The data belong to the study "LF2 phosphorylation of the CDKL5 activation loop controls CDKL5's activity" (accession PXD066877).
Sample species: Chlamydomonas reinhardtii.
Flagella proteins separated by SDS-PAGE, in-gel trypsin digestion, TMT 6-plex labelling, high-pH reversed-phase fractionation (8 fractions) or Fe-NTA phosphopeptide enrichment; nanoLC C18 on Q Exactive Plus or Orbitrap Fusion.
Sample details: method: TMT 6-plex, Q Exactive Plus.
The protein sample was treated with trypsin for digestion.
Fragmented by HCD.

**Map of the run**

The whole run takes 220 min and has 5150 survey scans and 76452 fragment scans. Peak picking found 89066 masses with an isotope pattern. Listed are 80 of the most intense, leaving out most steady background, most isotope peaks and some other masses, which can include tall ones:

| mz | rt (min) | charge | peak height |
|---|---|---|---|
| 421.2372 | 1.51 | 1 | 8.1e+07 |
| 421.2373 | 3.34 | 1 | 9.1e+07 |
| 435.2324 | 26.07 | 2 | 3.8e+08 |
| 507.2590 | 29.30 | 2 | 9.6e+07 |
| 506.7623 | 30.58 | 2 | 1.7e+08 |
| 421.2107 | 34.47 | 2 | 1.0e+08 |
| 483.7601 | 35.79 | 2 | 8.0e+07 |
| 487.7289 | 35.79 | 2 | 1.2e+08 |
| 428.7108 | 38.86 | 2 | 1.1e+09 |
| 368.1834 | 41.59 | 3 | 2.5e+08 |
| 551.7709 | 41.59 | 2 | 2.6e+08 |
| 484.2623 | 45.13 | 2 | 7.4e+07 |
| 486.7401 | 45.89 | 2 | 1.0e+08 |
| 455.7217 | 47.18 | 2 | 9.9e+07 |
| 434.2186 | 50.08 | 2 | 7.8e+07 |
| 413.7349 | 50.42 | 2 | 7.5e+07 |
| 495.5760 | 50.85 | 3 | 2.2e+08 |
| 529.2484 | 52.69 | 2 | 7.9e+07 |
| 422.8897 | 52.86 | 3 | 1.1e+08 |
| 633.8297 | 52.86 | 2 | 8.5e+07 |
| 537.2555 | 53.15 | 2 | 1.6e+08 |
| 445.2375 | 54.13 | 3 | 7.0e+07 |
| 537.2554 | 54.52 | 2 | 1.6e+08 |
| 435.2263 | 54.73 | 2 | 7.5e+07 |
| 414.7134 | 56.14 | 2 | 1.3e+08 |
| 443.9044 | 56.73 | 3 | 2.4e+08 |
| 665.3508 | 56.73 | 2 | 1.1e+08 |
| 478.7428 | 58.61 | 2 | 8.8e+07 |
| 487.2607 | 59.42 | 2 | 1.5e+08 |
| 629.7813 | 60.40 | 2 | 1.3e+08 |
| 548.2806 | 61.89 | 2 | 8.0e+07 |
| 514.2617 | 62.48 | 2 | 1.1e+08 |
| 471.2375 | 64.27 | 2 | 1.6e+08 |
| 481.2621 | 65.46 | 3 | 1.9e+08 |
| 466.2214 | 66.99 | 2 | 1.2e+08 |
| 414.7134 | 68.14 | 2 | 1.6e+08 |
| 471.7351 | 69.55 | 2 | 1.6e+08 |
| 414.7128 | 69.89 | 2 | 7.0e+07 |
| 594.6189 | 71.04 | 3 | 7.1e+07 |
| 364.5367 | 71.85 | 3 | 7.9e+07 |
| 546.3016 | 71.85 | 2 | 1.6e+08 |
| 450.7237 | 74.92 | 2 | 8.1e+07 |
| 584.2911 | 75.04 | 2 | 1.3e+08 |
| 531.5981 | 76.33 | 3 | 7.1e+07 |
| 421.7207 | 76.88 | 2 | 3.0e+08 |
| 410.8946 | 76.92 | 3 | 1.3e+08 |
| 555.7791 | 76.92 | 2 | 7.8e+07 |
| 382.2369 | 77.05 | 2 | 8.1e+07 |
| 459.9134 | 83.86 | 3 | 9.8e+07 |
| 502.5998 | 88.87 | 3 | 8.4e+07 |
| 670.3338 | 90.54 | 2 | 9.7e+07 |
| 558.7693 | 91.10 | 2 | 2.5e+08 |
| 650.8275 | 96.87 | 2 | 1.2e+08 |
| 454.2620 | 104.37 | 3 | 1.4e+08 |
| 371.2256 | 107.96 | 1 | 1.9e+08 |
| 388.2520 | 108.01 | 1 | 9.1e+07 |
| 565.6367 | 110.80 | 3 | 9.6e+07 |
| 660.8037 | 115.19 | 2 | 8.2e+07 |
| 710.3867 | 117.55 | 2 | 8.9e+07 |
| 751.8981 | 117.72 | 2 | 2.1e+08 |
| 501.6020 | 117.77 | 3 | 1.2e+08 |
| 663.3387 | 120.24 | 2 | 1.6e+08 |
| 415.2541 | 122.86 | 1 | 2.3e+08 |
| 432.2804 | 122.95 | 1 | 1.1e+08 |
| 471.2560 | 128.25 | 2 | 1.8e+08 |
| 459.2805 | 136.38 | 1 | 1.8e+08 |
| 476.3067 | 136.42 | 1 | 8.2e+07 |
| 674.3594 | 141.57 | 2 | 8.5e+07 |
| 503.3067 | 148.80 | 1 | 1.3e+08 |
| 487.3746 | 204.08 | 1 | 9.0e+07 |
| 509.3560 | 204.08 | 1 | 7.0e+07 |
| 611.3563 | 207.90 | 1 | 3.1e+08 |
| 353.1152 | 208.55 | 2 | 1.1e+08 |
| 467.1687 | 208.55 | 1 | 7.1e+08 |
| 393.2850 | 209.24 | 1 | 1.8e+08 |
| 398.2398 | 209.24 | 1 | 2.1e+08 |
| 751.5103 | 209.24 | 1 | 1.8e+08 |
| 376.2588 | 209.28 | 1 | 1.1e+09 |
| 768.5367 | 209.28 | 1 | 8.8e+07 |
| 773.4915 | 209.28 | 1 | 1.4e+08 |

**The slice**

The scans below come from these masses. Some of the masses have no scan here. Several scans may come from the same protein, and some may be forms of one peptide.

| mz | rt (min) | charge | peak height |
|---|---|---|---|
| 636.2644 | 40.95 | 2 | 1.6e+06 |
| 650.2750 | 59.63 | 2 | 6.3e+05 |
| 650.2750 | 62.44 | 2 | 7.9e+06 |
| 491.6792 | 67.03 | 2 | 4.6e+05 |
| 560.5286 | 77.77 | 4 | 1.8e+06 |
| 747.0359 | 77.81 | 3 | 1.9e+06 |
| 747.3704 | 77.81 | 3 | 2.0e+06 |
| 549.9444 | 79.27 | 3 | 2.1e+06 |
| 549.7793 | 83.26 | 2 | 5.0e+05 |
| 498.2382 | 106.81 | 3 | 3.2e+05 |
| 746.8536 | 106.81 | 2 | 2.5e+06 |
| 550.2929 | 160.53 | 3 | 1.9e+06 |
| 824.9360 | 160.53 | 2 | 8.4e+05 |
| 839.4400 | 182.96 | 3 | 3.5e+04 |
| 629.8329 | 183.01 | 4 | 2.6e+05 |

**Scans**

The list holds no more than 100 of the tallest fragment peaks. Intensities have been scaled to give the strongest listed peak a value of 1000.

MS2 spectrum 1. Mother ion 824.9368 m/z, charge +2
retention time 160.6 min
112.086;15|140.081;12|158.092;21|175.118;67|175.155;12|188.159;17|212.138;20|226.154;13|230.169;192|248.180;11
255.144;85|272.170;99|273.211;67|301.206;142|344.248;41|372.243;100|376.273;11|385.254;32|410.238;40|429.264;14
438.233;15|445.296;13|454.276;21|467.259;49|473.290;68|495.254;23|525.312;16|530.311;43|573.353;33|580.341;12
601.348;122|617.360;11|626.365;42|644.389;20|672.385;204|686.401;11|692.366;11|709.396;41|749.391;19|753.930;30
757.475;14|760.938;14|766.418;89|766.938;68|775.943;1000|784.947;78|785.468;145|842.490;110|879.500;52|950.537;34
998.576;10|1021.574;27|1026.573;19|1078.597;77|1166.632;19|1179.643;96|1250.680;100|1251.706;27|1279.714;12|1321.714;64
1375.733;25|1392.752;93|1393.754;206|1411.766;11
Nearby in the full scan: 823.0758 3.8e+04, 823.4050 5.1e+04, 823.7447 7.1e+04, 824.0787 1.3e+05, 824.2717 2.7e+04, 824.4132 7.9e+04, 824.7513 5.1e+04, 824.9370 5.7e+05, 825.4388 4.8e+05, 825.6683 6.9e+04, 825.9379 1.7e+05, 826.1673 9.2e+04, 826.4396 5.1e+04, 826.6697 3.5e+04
Top hit: [TMT6plex]-AATGAALGPSAS[Phospho]LPR - 99%
Source protein: Uncharacterized protein (CHLRE_05g234640v5, A0A2K3DSM6)
Ion assignments:
175.118,y1 +R
272.170,y2 +P
385.254,y3 +L
301.206,b1 +[TMT6plex]-A
372.243,b2 +A
473.290,b3 +T
530.311,b4 +G
601.348,b5 +A
672.385,b6 +A
785.468,b7 +L
842.490,b8 +G
1026.573,b10 +PS
158.092,y1-NH3
255.144,y2-NH3
454.276,y4-H3PO4
525.312,y5-H3PO4
709.396,y7-H3PO4
766.418,y8-H3PO4
879.500,y9-H3PO4
950.537,y10-H3PO4
1021.574,y11-H3PO4
1078.597,y12-H3PO4
1179.643,y13-H3PO4
1250.680,y14-H3PO4
1166.632,b12-H3PO4
1279.714,b13-H3PO4
273.211,a1
344.248,a2
445.296,a3
573.353,a5
644.389,a6
757.475,a7
998.576,a10
775.943,precursor-H3PO4++
112.086,imm. R-NH3
230.169,cleaved tag

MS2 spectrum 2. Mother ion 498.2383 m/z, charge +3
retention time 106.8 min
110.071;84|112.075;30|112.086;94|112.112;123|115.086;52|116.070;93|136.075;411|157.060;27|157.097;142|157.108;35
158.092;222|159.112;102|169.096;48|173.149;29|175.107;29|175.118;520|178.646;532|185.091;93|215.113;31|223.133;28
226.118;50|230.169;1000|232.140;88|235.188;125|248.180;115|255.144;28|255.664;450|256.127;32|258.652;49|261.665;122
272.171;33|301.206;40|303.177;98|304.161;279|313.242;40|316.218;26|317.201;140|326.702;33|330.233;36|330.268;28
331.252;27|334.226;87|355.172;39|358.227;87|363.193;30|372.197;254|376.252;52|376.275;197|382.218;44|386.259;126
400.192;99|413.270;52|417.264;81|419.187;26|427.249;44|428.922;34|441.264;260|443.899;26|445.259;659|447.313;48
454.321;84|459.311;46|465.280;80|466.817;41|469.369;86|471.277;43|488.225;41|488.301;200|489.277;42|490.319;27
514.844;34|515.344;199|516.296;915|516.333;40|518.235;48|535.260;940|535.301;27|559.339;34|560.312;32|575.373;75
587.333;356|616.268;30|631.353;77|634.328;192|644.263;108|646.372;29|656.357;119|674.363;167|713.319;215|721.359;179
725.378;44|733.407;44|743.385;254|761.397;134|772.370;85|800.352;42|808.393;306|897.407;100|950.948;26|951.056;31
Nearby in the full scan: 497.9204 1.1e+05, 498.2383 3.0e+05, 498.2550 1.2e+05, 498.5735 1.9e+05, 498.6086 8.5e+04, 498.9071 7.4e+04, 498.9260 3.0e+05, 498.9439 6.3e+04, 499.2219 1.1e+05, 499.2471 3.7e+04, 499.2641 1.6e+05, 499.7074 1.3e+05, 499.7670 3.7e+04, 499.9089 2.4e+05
Top hit: [TMT6plex]-SQAASSVYS[Phospho]AGR - 99%
Source protein: Uncharacterized protein (CHLRE_05g234640v5, A0A2K3DSM6)
Ion assignments:
175.118,y1 +R
232.140,y2 +G
303.177,y3 +A
317.201,b1 +[TMT6plex]-S
445.259,b2 +Q
516.296,b3 +A
587.333,b4 +A
674.363,b5 +S
761.397,b6 +S
157.108,y1-H2O
158.092,y1-NH3
215.113,y2-NH3
372.197,y4-H3PO4
535.260,y5-H3PO4
634.328,y6-H3PO4
721.359,y7-H3PO4
808.393,y8-H3PO4
427.249,b2-H2O
656.357,b5-H2O
743.385,b6-H2O
417.264,a2
488.301,a3
559.339,a4
646.372,a5
112.086,imm. R-NH3
136.075,imm. Y
230.169,cleaved tag

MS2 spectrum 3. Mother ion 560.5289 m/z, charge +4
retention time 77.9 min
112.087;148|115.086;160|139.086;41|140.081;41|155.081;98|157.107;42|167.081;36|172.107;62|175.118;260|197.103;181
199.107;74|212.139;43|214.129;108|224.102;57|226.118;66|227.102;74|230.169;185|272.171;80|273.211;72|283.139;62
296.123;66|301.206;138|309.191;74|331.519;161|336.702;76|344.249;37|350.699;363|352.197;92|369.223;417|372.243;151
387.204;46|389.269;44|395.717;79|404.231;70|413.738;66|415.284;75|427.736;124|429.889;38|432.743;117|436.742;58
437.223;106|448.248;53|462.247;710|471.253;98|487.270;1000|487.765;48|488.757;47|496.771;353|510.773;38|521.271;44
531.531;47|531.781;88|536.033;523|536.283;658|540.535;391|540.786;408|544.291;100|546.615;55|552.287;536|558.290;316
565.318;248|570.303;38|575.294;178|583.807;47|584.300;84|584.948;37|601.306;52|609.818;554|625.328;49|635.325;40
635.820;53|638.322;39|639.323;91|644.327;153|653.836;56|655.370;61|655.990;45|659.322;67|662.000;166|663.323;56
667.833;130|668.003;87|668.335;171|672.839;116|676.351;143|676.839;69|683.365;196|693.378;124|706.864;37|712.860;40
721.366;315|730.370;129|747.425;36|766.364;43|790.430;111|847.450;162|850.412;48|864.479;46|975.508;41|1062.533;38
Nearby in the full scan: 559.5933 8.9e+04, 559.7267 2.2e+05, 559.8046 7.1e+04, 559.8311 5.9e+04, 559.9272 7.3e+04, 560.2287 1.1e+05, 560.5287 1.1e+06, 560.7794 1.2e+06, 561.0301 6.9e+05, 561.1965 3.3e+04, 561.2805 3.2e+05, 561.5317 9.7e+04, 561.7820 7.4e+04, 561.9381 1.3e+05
Top hit: [TMT6plex]-AADGRPGS[Phospho]PEQGPQGRPPR - 99%
Source protein: Uncharacterized protein (CHLRE_05g234640v5, A0A2K3DSM6)
Ion assignments:
175.118,y1 +R
272.171,y2 +P
369.223,y3 +P
404.231,y7++
864.479,y8 +G
432.743,y8++
496.771,y9++ +Q
331.519,y9+++
609.818,y11++ +PE
584.948,y16+++
301.206,b1 +[TMT6plex]-A
372.243,b2 +A
487.270,b3 +D
544.291,b4 +G
350.699,b5++ +R
427.736,b7++ +PG
157.107,y1-H2O
352.197,y3-NH3
565.318,y5-NH3
693.378,y6-NH3
790.430,y7-NH3
395.717,y7-NH3++
847.450,y8-NH3
975.508,y9-NH3
552.287,y10-H2O++
601.306,y11-NH3++
644.327,y12-H3PO4++
672.839,y13-H3PO4++
721.366,y14-H3PO4++
683.365,b5-NH3
462.247,b8-H3PO4++
510.773,b9-H3PO4++
575.294,b10-H3PO4++
639.323,b11-H3PO4++
667.833,b12-H3PO4++
273.211,a1
344.249,a2
536.033,precursor-H3PO4++++
155.081,internal-PG
199.107,internal-PE-CO
214.129,internal-GR
226.118,internal-PQ
227.102,internal-PE
283.139,internal-QGP
112.087,imm. R-NH3
230.169,cleaved tag
536.283,precursor-H3PO4++++ iso1
668.335,b12-H3PO4++ iso1

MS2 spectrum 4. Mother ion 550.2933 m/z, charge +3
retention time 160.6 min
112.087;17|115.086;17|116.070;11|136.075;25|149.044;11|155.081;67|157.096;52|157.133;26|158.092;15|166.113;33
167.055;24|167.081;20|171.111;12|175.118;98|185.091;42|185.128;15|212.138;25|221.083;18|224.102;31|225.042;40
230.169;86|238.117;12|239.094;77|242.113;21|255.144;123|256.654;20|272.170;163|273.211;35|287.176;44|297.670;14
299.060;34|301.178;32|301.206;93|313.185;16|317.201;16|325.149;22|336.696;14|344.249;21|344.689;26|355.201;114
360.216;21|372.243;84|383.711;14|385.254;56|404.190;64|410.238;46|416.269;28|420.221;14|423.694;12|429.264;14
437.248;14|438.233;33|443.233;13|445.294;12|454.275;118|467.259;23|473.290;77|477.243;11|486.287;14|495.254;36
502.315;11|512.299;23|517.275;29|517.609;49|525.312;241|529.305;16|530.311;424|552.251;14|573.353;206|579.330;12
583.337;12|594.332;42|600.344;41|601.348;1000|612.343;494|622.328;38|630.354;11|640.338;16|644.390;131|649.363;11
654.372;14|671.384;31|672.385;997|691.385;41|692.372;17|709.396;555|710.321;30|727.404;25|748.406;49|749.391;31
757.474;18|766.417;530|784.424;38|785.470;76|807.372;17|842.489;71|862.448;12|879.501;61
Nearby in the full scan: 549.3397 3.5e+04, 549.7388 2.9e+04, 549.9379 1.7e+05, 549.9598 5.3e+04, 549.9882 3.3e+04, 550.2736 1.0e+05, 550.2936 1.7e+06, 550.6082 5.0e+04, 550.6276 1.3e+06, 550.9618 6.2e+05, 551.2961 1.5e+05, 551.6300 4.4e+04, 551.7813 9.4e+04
The same neutral mass as scan 1, at another charge and at about the same time. Recurring here: scan 1's b4, b5, b6, b7, b8, y1, y2 and y3.
Top hit: [TMT6plex]-AATGAALGPSAS[Phospho]LPR - 99%
Source protein: Uncharacterized protein (CHLRE_05g234640v5, A0A2K3DSM6)
Ion assignments:
175.118,y1 +R
272.170,y2 +P
385.254,y3 +L
552.251,y4 +S[Phospho]
710.321,y6 +SA
807.372,y7 +P
404.190,y7++
301.206,b1 +[TMT6plex]-A
372.243,b2 +A
473.290,b3 +T
530.311,b4 +G
601.348,b5 +A
672.385,b6 +A
785.470,b7 +L
842.489,b8 +G
158.092,y1-NH3
255.144,y2-NH3
454.275,y4-H3PO4
525.312,y5-H3PO4
612.343,y6-H3PO4
709.396,y7-H3PO4
355.201,y7-H3PO4++
766.417,y8-H3PO4
383.711,y8-H3PO4++
423.694,y8-H2O++
879.501,y9-H3PO4
512.299,b4-H2O
583.337,b5-H2O
654.372,b6-H2O
273.211,a1
344.249,a2
445.294,a3
502.315,a4
573.353,a5
644.390,a6
757.474,a7
155.081,internal-GP
157.096,internal-PS-CO
157.133,internal-AL-CO
167.081,internal-PS-H2O
171.111,internal-LG
185.091,internal-PS
185.128,internal-AL
224.102,internal-GPS-H2O
242.113,internal-GPS
313.185,internal-GAAL
112.087,imm. R-NH3
230.169,cleaved tag

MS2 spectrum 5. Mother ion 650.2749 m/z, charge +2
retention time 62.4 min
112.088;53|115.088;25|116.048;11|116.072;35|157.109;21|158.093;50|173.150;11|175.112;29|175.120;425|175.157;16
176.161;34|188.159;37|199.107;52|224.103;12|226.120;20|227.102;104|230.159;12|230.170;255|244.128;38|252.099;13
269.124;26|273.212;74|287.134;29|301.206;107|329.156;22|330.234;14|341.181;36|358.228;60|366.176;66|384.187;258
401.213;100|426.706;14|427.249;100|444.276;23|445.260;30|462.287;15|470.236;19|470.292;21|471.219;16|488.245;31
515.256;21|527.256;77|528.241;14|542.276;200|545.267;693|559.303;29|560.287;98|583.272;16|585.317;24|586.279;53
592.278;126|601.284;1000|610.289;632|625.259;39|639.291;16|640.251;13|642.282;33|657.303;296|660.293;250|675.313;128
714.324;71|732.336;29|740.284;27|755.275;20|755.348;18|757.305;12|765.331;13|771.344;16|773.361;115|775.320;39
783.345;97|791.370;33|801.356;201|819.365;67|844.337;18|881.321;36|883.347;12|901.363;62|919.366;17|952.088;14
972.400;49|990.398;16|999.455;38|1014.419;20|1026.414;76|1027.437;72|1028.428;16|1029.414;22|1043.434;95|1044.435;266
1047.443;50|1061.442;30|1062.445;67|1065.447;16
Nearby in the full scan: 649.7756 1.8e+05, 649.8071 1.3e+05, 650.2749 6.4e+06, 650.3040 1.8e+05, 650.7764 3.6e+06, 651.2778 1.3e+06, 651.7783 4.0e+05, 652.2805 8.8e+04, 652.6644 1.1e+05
Top hit: [TMT6plex]-AGS[Phospho]DDGSPER - 99%
Source protein: Uncharacterized protein (CHLRE_05g234640v5, A0A2K3DSM6)
Ion assignments:
175.120,y1 +R
401.213,y3 +PE
488.245,y4 +S
545.267,y5 +G
660.293,y6 +D
775.320,y7 +D
301.206,b1 +[TMT6plex]-A
358.228,b2 +G
640.251,b4 +S[Phospho]D
755.275,b5 +D
157.109,y1-H2O
158.093,y1-NH3
287.134,y2-NH3
384.187,y3-NH3
470.236,y4-H2O
471.219,y4-NH3
527.256,y5-H2O
528.241,y5-NH3
642.282,y6-H2O
757.305,y7-H2O
844.337,y8-H3PO4
901.363,y9-H3PO4
427.249,b3-H3PO4
542.276,b4-H3PO4
657.303,b5-H3PO4
714.324,b6-H3PO4
801.356,b7-H3PO4
881.321,b7-H2O
273.212,a1
330.234,a2
601.284,precursor-H3PO4++
199.107,internal-PE-CO
227.102,internal-PE
112.088,imm. R-NH3
230.170,cleaved tag

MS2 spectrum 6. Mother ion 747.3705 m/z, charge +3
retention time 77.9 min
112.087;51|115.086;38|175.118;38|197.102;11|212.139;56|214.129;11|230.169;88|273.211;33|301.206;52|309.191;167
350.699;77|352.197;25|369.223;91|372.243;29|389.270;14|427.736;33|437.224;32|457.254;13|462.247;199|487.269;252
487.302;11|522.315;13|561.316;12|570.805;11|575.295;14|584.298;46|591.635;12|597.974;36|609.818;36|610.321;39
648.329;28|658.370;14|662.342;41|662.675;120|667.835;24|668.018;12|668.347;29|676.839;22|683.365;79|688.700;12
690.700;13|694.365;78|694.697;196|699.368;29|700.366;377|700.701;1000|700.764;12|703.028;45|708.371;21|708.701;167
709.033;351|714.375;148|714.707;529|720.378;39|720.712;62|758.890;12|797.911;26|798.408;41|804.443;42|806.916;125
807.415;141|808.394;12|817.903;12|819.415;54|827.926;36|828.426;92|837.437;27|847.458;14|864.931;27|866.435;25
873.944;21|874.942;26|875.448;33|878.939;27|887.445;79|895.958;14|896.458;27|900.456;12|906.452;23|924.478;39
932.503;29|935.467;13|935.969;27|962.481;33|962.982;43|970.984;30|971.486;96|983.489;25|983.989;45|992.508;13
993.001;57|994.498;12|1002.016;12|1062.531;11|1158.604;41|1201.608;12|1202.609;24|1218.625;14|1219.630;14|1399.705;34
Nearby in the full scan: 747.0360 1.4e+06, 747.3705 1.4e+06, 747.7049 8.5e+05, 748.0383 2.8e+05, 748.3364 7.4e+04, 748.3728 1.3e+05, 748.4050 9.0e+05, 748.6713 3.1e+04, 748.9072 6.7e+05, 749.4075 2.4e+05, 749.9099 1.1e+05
Top hit: [TMT6plex]-AADGRPGS[Phospho]PEQGPQGRPPR as its M+1 isotope - 99%
Source protein: Uncharacterized protein (CHLRE_05g234640v5, A0A2K3DSM6)
Ion assignments:
175.118,y1 +R
369.223,y3 +PP
1218.625,y11
609.818,y11++
301.206,b1 +[TMT6plex]-A
372.243,b2 +A
487.269,b3 +D
350.699,b5++ +GR
427.736,b7++ +PG
352.197,y3-NH3
847.458,y8-NH3
1201.608,y11-NH3
827.926,y16-H3PO4++
683.365,b5-NH3
837.437,b7-NH3
462.247,b8-H3PO4++
575.295,b10-H3PO4++
667.835,b12-H3PO4++
935.467,b17-H3PO4++
273.211,a1
714.375,precursor-H3PO4+++
112.087,imm. R-NH3
230.169,cleaved tag
610.321,y11++ iso1
714.707,precursor-H3PO4+++ iso1
828.426,y16-H3PO4++ iso1
935.969,b17-H3PO4++ iso1
1202.609,y11-NH3 iso1
1219.630,y11 iso1

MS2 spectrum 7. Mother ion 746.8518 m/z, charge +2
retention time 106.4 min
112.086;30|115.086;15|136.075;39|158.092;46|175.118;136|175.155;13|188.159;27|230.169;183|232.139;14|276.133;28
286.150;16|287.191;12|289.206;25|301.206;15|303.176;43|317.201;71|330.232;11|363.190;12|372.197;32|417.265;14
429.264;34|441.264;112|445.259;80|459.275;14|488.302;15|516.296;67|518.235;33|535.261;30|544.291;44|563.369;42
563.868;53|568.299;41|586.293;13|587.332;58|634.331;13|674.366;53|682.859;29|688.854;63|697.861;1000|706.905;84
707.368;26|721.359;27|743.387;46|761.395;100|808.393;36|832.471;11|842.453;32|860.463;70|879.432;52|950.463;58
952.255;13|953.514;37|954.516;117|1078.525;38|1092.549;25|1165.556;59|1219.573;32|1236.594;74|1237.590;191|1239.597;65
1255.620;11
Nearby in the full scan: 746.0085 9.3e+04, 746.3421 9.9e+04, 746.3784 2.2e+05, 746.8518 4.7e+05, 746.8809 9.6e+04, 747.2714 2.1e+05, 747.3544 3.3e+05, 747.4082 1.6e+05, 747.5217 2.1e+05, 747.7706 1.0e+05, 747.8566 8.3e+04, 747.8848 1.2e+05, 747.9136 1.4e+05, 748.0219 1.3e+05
Same neutral mass as scan 2, at another charge and at about the same time. The peaks in common include scan 2's b2, b3, b4, b5, b6, y1, y2 and y3.
Top hit: [TMT6plex]-SQAASSVYS[Phospho]AGR - 99%
Source protein: Uncharacterized protein (CHLRE_05g234640v5, A0A2K3DSM6)
Ion assignments:
175.118,y1 +R
232.139,y2 +G
303.176,y3 +A
317.201,b1 +[TMT6plex]-S
445.259,b2 +Q
516.296,b3 +A
587.332,b4 +A
674.366,b5 +S
761.395,b6 +S
860.463,b7 +V
158.092,y1-NH3
286.150,y3-NH3
372.197,y4-H3PO4
535.261,y5-H3PO4
634.331,y6-H3PO4
721.359,y7-H3PO4
808.393,y8-H3PO4
879.432,y9-H3PO4
950.463,y10-H3PO4
1078.525,y11-H3PO4
743.387,b6-H2O
842.453,b7-H2O
1092.549,b9-H3PO4
289.206,a1
417.265,a2
488.302,a3
832.471,a7
697.861,precursor-H3PO4++
112.086,imm. R-NH3
136.075,imm. Y
230.169,cleaved tag

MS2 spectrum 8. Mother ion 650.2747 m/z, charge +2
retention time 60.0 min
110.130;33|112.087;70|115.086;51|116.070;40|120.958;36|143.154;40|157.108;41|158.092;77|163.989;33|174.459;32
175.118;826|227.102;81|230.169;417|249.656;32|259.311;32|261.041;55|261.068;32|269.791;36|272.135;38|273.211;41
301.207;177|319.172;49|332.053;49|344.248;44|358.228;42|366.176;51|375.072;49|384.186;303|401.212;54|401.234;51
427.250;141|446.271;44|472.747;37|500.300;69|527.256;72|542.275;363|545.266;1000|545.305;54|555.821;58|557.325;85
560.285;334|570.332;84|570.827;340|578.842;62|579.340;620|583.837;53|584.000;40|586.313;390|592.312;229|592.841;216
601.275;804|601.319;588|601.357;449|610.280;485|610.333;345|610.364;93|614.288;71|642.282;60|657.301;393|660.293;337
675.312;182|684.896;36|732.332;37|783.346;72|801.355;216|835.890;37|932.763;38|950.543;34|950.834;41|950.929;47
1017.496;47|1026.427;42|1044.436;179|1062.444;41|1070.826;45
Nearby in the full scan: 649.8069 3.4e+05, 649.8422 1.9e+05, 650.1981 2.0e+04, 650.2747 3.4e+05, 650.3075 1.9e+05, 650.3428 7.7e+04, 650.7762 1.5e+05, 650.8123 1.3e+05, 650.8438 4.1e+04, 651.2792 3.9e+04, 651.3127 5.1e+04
The same precursor as scan 5, but 2 min earlier. Shared peaks include scan 5's b1, b2, y1, y3, y5 and y6.
Top hit: [TMT6plex]-AGS[Phospho]DDGSPER - 98%
Source protein: Uncharacterized protein (CHLRE_05g234640v5, A0A2K3DSM6)
Ion assignments:
175.118,y1 +R
401.212,y3 +PE
545.266,y5 +GS
660.293,y6 +D
301.207,b1 +[TMT6plex]-A
358.228,b2 +G
157.108,y1-H2O
158.092,y1-NH3
384.186,y3-NH3
527.256,y5-H2O
642.282,y6-H2O
427.250,b3-H3PO4
542.275,b4-H3PO4
657.301,b5-H3PO4
801.355,b7-H3PO4
273.211,a1
227.102,internal-PE
112.087,imm. R-NH3
230.169,cleaved tag

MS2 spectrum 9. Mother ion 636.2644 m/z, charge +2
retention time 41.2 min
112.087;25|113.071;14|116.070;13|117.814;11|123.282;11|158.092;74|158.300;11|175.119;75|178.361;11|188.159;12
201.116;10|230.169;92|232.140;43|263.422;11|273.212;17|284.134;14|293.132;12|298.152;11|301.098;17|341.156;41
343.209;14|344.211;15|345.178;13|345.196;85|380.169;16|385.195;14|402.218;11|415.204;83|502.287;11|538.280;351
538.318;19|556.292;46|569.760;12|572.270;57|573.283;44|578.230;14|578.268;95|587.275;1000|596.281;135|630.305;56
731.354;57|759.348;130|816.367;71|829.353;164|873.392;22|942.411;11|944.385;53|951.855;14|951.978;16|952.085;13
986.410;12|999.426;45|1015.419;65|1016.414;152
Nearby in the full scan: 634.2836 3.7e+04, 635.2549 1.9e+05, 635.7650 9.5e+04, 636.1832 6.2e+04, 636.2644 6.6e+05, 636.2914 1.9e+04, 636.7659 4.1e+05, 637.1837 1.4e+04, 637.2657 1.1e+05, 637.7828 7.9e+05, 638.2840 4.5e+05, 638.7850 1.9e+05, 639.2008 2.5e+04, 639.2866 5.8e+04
Top hit: [TMT6plex]-DGGGGGEGGS[Phospho]GR - 99%
Source protein: Uncharacterized protein (CHLRE_05g234640v5, A0A2K3DSM6)
Ion assignments:
175.119,y1 +R
232.140,y2 +G
345.196,b1 +[TMT6plex]-D
402.218,b2 +G
573.283,b5 +GGG
630.305,b6 +G
759.348,b7 +E
816.367,b8 +G
873.392,b9 +G
158.092,y1-NH3
415.204,y5-H3PO4
829.353,y11-H3PO4
942.411,b10-H3PO4
999.426,b11-H3PO4
731.354,a7
587.275,precursor-H3PO4++
112.087,imm. R-NH3
230.169,cleaved tag

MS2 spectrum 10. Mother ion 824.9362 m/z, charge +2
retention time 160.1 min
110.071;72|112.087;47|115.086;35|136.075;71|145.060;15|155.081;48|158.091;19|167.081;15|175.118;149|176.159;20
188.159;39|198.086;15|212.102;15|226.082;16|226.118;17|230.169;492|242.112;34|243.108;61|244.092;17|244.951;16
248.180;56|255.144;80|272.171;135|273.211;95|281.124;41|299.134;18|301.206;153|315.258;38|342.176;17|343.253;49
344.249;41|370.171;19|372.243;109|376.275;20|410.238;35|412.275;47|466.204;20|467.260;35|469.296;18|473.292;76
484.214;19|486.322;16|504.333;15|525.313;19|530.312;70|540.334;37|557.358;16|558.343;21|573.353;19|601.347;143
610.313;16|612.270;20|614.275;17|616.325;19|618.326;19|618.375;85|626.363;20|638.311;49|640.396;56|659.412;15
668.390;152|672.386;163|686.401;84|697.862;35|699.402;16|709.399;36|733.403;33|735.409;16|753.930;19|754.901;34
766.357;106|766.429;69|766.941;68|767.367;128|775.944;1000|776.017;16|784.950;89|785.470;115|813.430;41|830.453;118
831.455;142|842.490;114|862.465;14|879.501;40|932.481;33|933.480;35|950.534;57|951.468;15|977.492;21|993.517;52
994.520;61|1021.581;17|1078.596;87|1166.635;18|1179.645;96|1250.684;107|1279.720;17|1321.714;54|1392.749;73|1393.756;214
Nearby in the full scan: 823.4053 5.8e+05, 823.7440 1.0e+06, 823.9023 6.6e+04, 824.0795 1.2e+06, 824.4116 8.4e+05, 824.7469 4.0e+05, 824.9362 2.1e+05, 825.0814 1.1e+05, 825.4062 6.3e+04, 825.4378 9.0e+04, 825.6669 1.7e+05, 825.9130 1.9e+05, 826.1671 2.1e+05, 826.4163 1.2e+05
Same neutral mass as scan 4, in a different charge state and at about the same time. Shared peaks include scan 4's b3, b4, b5, b6, b7, b8, y1 and y2.
Top hit: [TMT6plex]-AATGAALGPSAS[Phospho]LPR - 75%; or [TMT6plex]-AATGAALGPS[Phospho]ASLPR - 25%
The fragments leave the site open.
Source protein: Uncharacterized protein (CHLRE_05g234640v5, A0A2K3DSM6)
Ion assignments, taking the likeliest candidate:
175.118,y1 +R
272.171,y2 +P
301.206,b1 +[TMT6plex]-A
372.243,b2 +A
473.292,b3 +T
530.312,b4 +G
601.347,b5 +A
672.386,b6 +A
785.470,b7 +L
842.490,b8 +G
158.091,y1-NH3
255.144,y2-NH3
525.313,y5-H3PO4
709.399,y7-H3PO4
879.501,y9-H3PO4
950.534,y10-H3PO4
1021.581,y11-H3PO4
1078.596,y12-H3PO4
1179.645,y13-H3PO4
1250.684,y14-H3PO4
1166.635,b12-H3PO4
1279.720,b13-H3PO4
273.211,a1
344.249,a2
573.353,a5
775.944,precursor-H3PO4++
155.081,internal-GP
242.112,internal-GPS
112.087,imm. R-NH3
230.169,cleaved tag

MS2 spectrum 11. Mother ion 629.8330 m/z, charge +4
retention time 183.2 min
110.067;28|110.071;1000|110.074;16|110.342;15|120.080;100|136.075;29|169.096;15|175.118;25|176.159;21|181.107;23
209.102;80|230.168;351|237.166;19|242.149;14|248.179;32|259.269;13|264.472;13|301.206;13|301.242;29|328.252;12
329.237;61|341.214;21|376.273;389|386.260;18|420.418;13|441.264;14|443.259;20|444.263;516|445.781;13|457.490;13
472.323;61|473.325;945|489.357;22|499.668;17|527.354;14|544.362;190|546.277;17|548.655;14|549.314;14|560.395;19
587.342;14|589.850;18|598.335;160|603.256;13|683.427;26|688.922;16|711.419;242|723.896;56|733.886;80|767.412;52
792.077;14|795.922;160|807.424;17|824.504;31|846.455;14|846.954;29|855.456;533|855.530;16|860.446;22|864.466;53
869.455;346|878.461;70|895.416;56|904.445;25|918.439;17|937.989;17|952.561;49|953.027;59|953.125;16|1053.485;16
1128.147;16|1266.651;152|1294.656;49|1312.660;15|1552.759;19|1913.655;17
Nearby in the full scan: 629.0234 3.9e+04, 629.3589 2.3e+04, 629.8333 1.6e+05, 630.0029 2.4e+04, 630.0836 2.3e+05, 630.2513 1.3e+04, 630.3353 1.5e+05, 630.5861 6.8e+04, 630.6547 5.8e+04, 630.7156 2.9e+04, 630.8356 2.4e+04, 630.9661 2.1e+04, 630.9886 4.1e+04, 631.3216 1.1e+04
Top hit: [TMT6plex]-VDPGLLQPDRGS[Phospho]SGFHAPK[TMT6plex] - 85%; or [TMT6plex]-VDPGLLQPDRGSS[Phospho]GFHAPK[TMT6plex] - 15%
The fragments leave the site open.
Source protein: Uncharacterized protein (CHLRE_05g234640v5, A0A2K3DSM6)
Ion assignments, taking the likeliest candidate:
376.273,y1 +K[TMT6plex]
473.325,y2 +P
237.166,y2++
544.362,y3 +A
341.214,y4++ +H
443.259,y6++ +GF
329.237,b1 +[TMT6plex]-V
444.263,b2 +D
598.335,b4 +PG
711.419,b5 +L
824.504,b6 +L
952.561,b7 +Q
918.439,b15++
733.886,y12-H3PO4++
723.896,b12-H3PO4++
767.412,b13-H3PO4++
795.922,b14-H3PO4++
869.455,b15-H3PO4++
937.989,b16-H3PO4++
301.242,a1
683.427,a5
169.096,internal-AP
181.107,internal-HA-CO
209.102,internal-HA
242.149,internal-LQ
110.071,imm. H
120.080,imm. F
230.168,cleaved tag

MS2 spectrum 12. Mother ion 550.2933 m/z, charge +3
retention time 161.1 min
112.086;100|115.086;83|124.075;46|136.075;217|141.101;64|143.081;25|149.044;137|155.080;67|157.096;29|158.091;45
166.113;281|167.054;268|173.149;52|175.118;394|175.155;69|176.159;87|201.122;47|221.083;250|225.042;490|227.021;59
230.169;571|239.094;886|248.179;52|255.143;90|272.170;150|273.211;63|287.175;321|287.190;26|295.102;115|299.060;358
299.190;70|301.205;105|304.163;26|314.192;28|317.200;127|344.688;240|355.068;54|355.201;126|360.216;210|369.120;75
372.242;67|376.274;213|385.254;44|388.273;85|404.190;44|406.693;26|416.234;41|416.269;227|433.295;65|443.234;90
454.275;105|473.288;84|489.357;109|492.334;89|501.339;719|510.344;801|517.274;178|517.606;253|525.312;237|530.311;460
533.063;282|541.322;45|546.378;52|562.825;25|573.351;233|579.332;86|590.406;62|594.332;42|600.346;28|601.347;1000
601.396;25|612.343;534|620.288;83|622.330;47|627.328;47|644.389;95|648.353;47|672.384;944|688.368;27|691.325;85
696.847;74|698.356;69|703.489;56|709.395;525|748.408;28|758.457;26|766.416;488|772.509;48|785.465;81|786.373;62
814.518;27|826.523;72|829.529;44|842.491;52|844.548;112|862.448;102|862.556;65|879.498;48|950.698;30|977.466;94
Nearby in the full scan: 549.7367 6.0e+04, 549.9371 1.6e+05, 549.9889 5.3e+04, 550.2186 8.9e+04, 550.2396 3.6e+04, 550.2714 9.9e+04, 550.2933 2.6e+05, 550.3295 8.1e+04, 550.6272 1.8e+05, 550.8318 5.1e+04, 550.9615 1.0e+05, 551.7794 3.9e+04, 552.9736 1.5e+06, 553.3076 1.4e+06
The same precursor as scan 4. The peaks in common include that scan's b5, b6, b7, b8, y1, y2, y3 and y7++.
Top hit: [TMT6plex]-AATGAALGPSAS[Phospho]LPR - 98%
Source protein: Uncharacterized protein (CHLRE_05g234640v5, A0A2K3DSM6)
Ion assignments:
175.118,y1 +R
272.170,y2 +P
385.254,y3 +L
404.190,y7++
301.205,b1 +[TMT6plex]-A
372.242,b2 +A
473.288,b3 +T
530.311,b4 +G
601.347,b5 +A
672.384,b6 +A
785.465,b7 +L
842.491,b8 +G
158.091,y1-NH3
255.143,y2-NH3
454.275,y4-H3PO4
525.312,y5-H3PO4
612.343,y6-H3PO4
709.395,y7-H3PO4
355.201,y7-H3PO4++
766.416,y8-H3PO4
879.498,y9-H3PO4
273.211,a1
573.351,a5
644.389,a6
112.086,imm. R-NH3
230.169,cleaved tag

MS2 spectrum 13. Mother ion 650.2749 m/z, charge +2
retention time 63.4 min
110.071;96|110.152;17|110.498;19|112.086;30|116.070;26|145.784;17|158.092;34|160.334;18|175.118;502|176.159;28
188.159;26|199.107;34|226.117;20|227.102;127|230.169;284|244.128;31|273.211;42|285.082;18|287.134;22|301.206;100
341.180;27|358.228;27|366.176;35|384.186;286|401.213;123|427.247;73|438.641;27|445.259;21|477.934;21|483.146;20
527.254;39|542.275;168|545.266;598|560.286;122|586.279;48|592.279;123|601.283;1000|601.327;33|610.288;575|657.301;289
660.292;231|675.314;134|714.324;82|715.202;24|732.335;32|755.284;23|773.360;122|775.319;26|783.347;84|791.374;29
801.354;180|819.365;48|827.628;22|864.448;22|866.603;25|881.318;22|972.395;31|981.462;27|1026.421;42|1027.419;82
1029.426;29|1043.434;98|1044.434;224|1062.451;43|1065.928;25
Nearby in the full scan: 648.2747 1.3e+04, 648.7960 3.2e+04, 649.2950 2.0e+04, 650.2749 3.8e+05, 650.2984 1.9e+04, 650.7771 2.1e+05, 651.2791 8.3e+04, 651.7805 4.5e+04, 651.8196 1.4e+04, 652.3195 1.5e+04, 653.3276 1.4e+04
Same precursor as scan 5. Recurring here: scan 5's b1, b2, b5, y1, y3, y5, y6 and y7.
Top hit: [TMT6plex]-AGS[Phospho]DDGSPER - 99%
Source protein: Uncharacterized protein (CHLRE_05g234640v5, A0A2K3DSM6)
Ion assignments:
175.118,y1 +R
401.213,y3 +PE
545.266,y5 +GS
660.292,y6 +D
775.319,y7 +D
301.206,b1 +[TMT6plex]-A
358.228,b2 +G
755.284,b5 +S[Phospho]DD
158.092,y1-NH3
287.134,y2-NH3
384.186,y3-NH3
527.254,y5-H2O
427.247,b3-H3PO4
542.275,b4-H3PO4
657.301,b5-H3PO4
714.324,b6-H3PO4
801.354,b7-H3PO4
881.318,b7-H2O
273.211,a1
601.283,precursor-H3PO4++
199.107,internal-PE-CO
227.102,internal-PE
112.086,imm. R-NH3
230.169,cleaved tag

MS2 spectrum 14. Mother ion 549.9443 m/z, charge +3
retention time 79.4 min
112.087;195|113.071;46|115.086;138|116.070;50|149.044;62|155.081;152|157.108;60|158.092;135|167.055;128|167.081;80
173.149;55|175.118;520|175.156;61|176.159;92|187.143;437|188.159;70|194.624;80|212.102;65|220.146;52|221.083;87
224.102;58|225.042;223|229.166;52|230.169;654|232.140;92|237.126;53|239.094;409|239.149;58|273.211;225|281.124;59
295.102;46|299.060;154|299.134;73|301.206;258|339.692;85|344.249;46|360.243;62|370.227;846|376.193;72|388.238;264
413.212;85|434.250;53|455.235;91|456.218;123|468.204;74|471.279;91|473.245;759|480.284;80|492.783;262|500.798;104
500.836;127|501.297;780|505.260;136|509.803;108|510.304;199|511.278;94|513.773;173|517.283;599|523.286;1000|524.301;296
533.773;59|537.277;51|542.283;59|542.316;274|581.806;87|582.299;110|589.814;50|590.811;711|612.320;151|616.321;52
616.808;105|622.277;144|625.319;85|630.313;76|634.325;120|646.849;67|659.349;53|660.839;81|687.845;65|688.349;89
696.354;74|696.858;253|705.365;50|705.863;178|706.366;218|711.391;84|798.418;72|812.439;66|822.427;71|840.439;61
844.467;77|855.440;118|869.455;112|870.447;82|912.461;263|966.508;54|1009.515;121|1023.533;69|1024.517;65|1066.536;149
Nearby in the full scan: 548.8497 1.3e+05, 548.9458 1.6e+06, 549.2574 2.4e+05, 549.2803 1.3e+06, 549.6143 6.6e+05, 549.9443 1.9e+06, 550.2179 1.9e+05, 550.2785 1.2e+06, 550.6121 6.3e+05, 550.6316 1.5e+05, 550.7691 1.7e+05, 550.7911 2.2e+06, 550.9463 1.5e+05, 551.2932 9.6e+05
Top hit: [TMT6plex]-AS[Phospho]PGPGGSVRPGSGR - 99%
Source protein: Uncharacterized protein (CHLRE_05g234640v5, A0A2K3DSM6)
Ion assignments:
175.118,y1 +R
232.140,y2 +G
376.193,y4 +GS
473.245,y5 +P
237.126,y5++
513.773,y11++
542.283,y12++ +G
590.811,y13++ +P
301.206,b1 +[TMT6plex]-A
468.204,b2 +S[Phospho]
622.277,b4 +PG
157.108,y1-H2O
158.092,y1-NH3
455.235,y5-H2O
456.218,y5-NH3
612.320,y6-NH3
711.391,y7-NH3
798.418,y8-NH3
855.440,y9-NH3
912.461,y10-NH3
1009.515,y11-NH3
505.260,y11-NH3++
1066.536,y12-NH3
533.773,y12-NH3++
581.806,y13-H2O++
582.299,y13-NH3++
625.319,y14-H3PO4++
370.227,b2-H3PO4
524.301,b4-H3PO4
822.427,b8-H3PO4
273.211,a1
517.283,precursor-H3PO4+++
155.081,internal-PG
212.102,internal-GPG
299.134,internal-PGGS
112.087,imm. R-NH3
230.169,cleaved tag

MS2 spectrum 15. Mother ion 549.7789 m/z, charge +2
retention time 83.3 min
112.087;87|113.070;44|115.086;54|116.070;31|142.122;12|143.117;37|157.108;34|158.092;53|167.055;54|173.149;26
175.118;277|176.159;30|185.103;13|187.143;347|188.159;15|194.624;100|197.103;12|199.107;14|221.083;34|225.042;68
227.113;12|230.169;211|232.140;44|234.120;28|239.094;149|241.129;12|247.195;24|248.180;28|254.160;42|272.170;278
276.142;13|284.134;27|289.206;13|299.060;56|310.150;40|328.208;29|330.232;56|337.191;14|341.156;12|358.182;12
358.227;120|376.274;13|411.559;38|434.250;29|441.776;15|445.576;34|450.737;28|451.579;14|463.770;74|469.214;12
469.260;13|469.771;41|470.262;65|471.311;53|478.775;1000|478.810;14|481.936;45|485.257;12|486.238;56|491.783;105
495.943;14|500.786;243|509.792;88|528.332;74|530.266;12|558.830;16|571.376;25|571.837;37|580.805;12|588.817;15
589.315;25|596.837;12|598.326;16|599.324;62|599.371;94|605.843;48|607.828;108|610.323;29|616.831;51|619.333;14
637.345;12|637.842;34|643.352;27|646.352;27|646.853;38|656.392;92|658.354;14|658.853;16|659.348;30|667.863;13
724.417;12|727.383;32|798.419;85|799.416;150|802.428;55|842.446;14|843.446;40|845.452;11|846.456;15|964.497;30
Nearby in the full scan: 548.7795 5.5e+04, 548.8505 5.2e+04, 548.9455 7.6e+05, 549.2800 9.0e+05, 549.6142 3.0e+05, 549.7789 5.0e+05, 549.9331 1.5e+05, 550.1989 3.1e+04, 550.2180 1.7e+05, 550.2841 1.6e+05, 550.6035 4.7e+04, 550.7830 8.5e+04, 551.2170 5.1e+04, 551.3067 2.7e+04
Top hit: [TMT6plex]-QLGAGTS[Phospho]R - 75%; or [TMT6plex]-QLGAGT[Phospho]SR - 20%
The fragments leave the site open.
Source protein: Uncharacterized protein (CHLRE_05g234640v5, A0A2K3DSM6)
Ion assignments, taking the likeliest candidate:
175.118,y1 +R
358.227,b1 +[TMT6plex]-Q
471.311,b2 +L
528.332,b3 +G
599.371,b4 +A
656.392,b5 +G
157.108,y1-H2O
158.092,y1-NH3
530.266,y6-H3PO4
643.352,y7-H3PO4
330.232,a1
571.376,a4
500.786,precursor-H3PO4++
112.087,imm. R-NH3
230.169,cleaved tag

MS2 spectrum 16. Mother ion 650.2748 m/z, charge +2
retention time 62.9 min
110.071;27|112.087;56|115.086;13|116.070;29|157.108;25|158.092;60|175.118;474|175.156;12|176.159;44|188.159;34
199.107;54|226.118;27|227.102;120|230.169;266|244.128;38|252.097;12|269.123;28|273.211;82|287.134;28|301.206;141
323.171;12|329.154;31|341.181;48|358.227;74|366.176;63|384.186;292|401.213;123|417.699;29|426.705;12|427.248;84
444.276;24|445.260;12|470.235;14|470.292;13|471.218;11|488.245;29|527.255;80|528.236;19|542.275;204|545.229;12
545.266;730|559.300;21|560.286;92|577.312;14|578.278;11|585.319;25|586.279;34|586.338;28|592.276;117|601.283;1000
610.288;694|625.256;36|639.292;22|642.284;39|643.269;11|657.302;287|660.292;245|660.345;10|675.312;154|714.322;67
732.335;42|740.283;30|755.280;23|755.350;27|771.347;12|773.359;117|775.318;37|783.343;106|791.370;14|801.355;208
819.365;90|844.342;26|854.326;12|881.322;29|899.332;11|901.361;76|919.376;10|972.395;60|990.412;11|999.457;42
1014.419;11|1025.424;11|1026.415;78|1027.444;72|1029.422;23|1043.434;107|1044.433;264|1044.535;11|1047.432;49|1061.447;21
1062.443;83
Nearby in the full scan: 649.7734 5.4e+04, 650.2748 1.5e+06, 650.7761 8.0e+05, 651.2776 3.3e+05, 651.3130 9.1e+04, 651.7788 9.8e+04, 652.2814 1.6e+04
The same precursor as scan 5. Shared peaks include that scan's b2, b5, y1, y3, y4, y5, y6 and y7.
Top hit: [TMT6plex]-AGS[Phospho]DDGSPER - 99%
Source protein: Uncharacterized protein (CHLRE_05g234640v5, A0A2K3DSM6)
Ion assignments:
175.118,y1 +R
401.213,y3 +PE
488.245,y4 +S
545.266,y5 +G
660.292,y6 +D
775.318,y7 +D
301.206,b1 +[TMT6plex]-A
358.227,b2 +G
755.280,b5 +S[Phospho]DD
899.332,b7 +GS
157.108,y1-H2O
158.092,y1-NH3
287.134,y2-NH3
384.186,y3-NH3
470.235,y4-H2O
471.218,y4-NH3
527.255,y5-H2O
528.236,y5-NH3
642.284,y6-H2O
643.269,y6-NH3
844.342,y8-H3PO4
901.361,y9-H3PO4
427.248,b3-H3PO4
542.275,b4-H3PO4
657.302,b5-H3PO4
714.322,b6-H3PO4
801.355,b7-H3PO4
881.322,b7-H2O
1027.444,b9-H3PO4
273.211,a1
601.283,precursor-H3PO4++
199.107,internal-PE-CO
227.102,internal-PE
112.087,imm. R-NH3
230.169,cleaved tag

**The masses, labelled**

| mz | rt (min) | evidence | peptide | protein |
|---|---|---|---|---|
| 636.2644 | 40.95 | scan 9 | [TMT6plex]-DGGGGGEGGS[Phospho]GR | Uncharacterized protein (A0A2K3DSM6) |
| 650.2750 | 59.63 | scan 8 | [TMT6plex]-AGS[Phospho]DDGSPER | Uncharacterized protein (A0A2K3DSM6) |
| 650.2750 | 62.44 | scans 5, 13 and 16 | [TMT6plex]-AGS[Phospho]DDGSPER | Uncharacterized protein (A0A2K3DSM6) |
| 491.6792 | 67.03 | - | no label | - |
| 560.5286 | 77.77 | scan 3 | [TMT6plex]-AADGRPGS[Phospho]PEQGPQGRPPR | Uncharacterized protein (A0A2K3DSM6) |
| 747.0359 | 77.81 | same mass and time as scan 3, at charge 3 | [TMT6plex]-AADGRPGS[Phospho]PEQGPQGRPPR | Uncharacterized protein (A0A2K3DSM6) |
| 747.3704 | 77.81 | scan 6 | [TMT6plex]-AADGRPGS[Phospho]PEQGPQGRPPR as its M+1 isotope | Uncharacterized protein (A0A2K3DSM6) |
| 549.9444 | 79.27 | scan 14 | [TMT6plex]-AS[Phospho]PGPGGSVRPGSGR | Uncharacterized protein (A0A2K3DSM6) |
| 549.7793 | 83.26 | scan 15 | [TMT6plex]-QLGAGTS[Phospho]R (site uncertain) | Uncharacterized protein (A0A2K3DSM6) |
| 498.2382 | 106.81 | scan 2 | [TMT6plex]-SQAASSVYS[Phospho]AGR | Uncharacterized protein (A0A2K3DSM6) |
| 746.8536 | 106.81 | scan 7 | [TMT6plex]-SQAASSVYS[Phospho]AGR | Uncharacterized protein (A0A2K3DSM6) |
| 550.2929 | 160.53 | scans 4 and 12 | [TMT6plex]-AATGAALGPSAS[Phospho]LPR | Uncharacterized protein (A0A2K3DSM6) |
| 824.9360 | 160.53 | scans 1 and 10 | [TMT6plex]-AATGAALGPSAS[Phospho]LPR | Uncharacterized protein (A0A2K3DSM6) |
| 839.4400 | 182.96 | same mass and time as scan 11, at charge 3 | [TMT6plex]-VDPGLLQPDRGS[Phospho]SGFHAPK[TMT6plex] (site uncertain) | Uncharacterized protein (A0A2K3DSM6) |
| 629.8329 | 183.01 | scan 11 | [TMT6plex]-VDPGLLQPDRGS[Phospho]SGFHAPK[TMT6plex] (site uncertain) | Uncharacterized protein (A0A2K3DSM6) |

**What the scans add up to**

- Scans 1, 2, 3, 4, 5, 6, 7, 8, 9, 10, 11, 12, 13, 14, 15 and 16: 8 peptides of Uncharacterized protein (CHLRE_05g234640v5, A0A2K3DSM6). These scans cover residues 1079-1086, 1407-1425, 2231-2242, 2265-2276, 2405-2414, 2558-2572, 3161-3175 and 3461-3479 of its 3529 residues.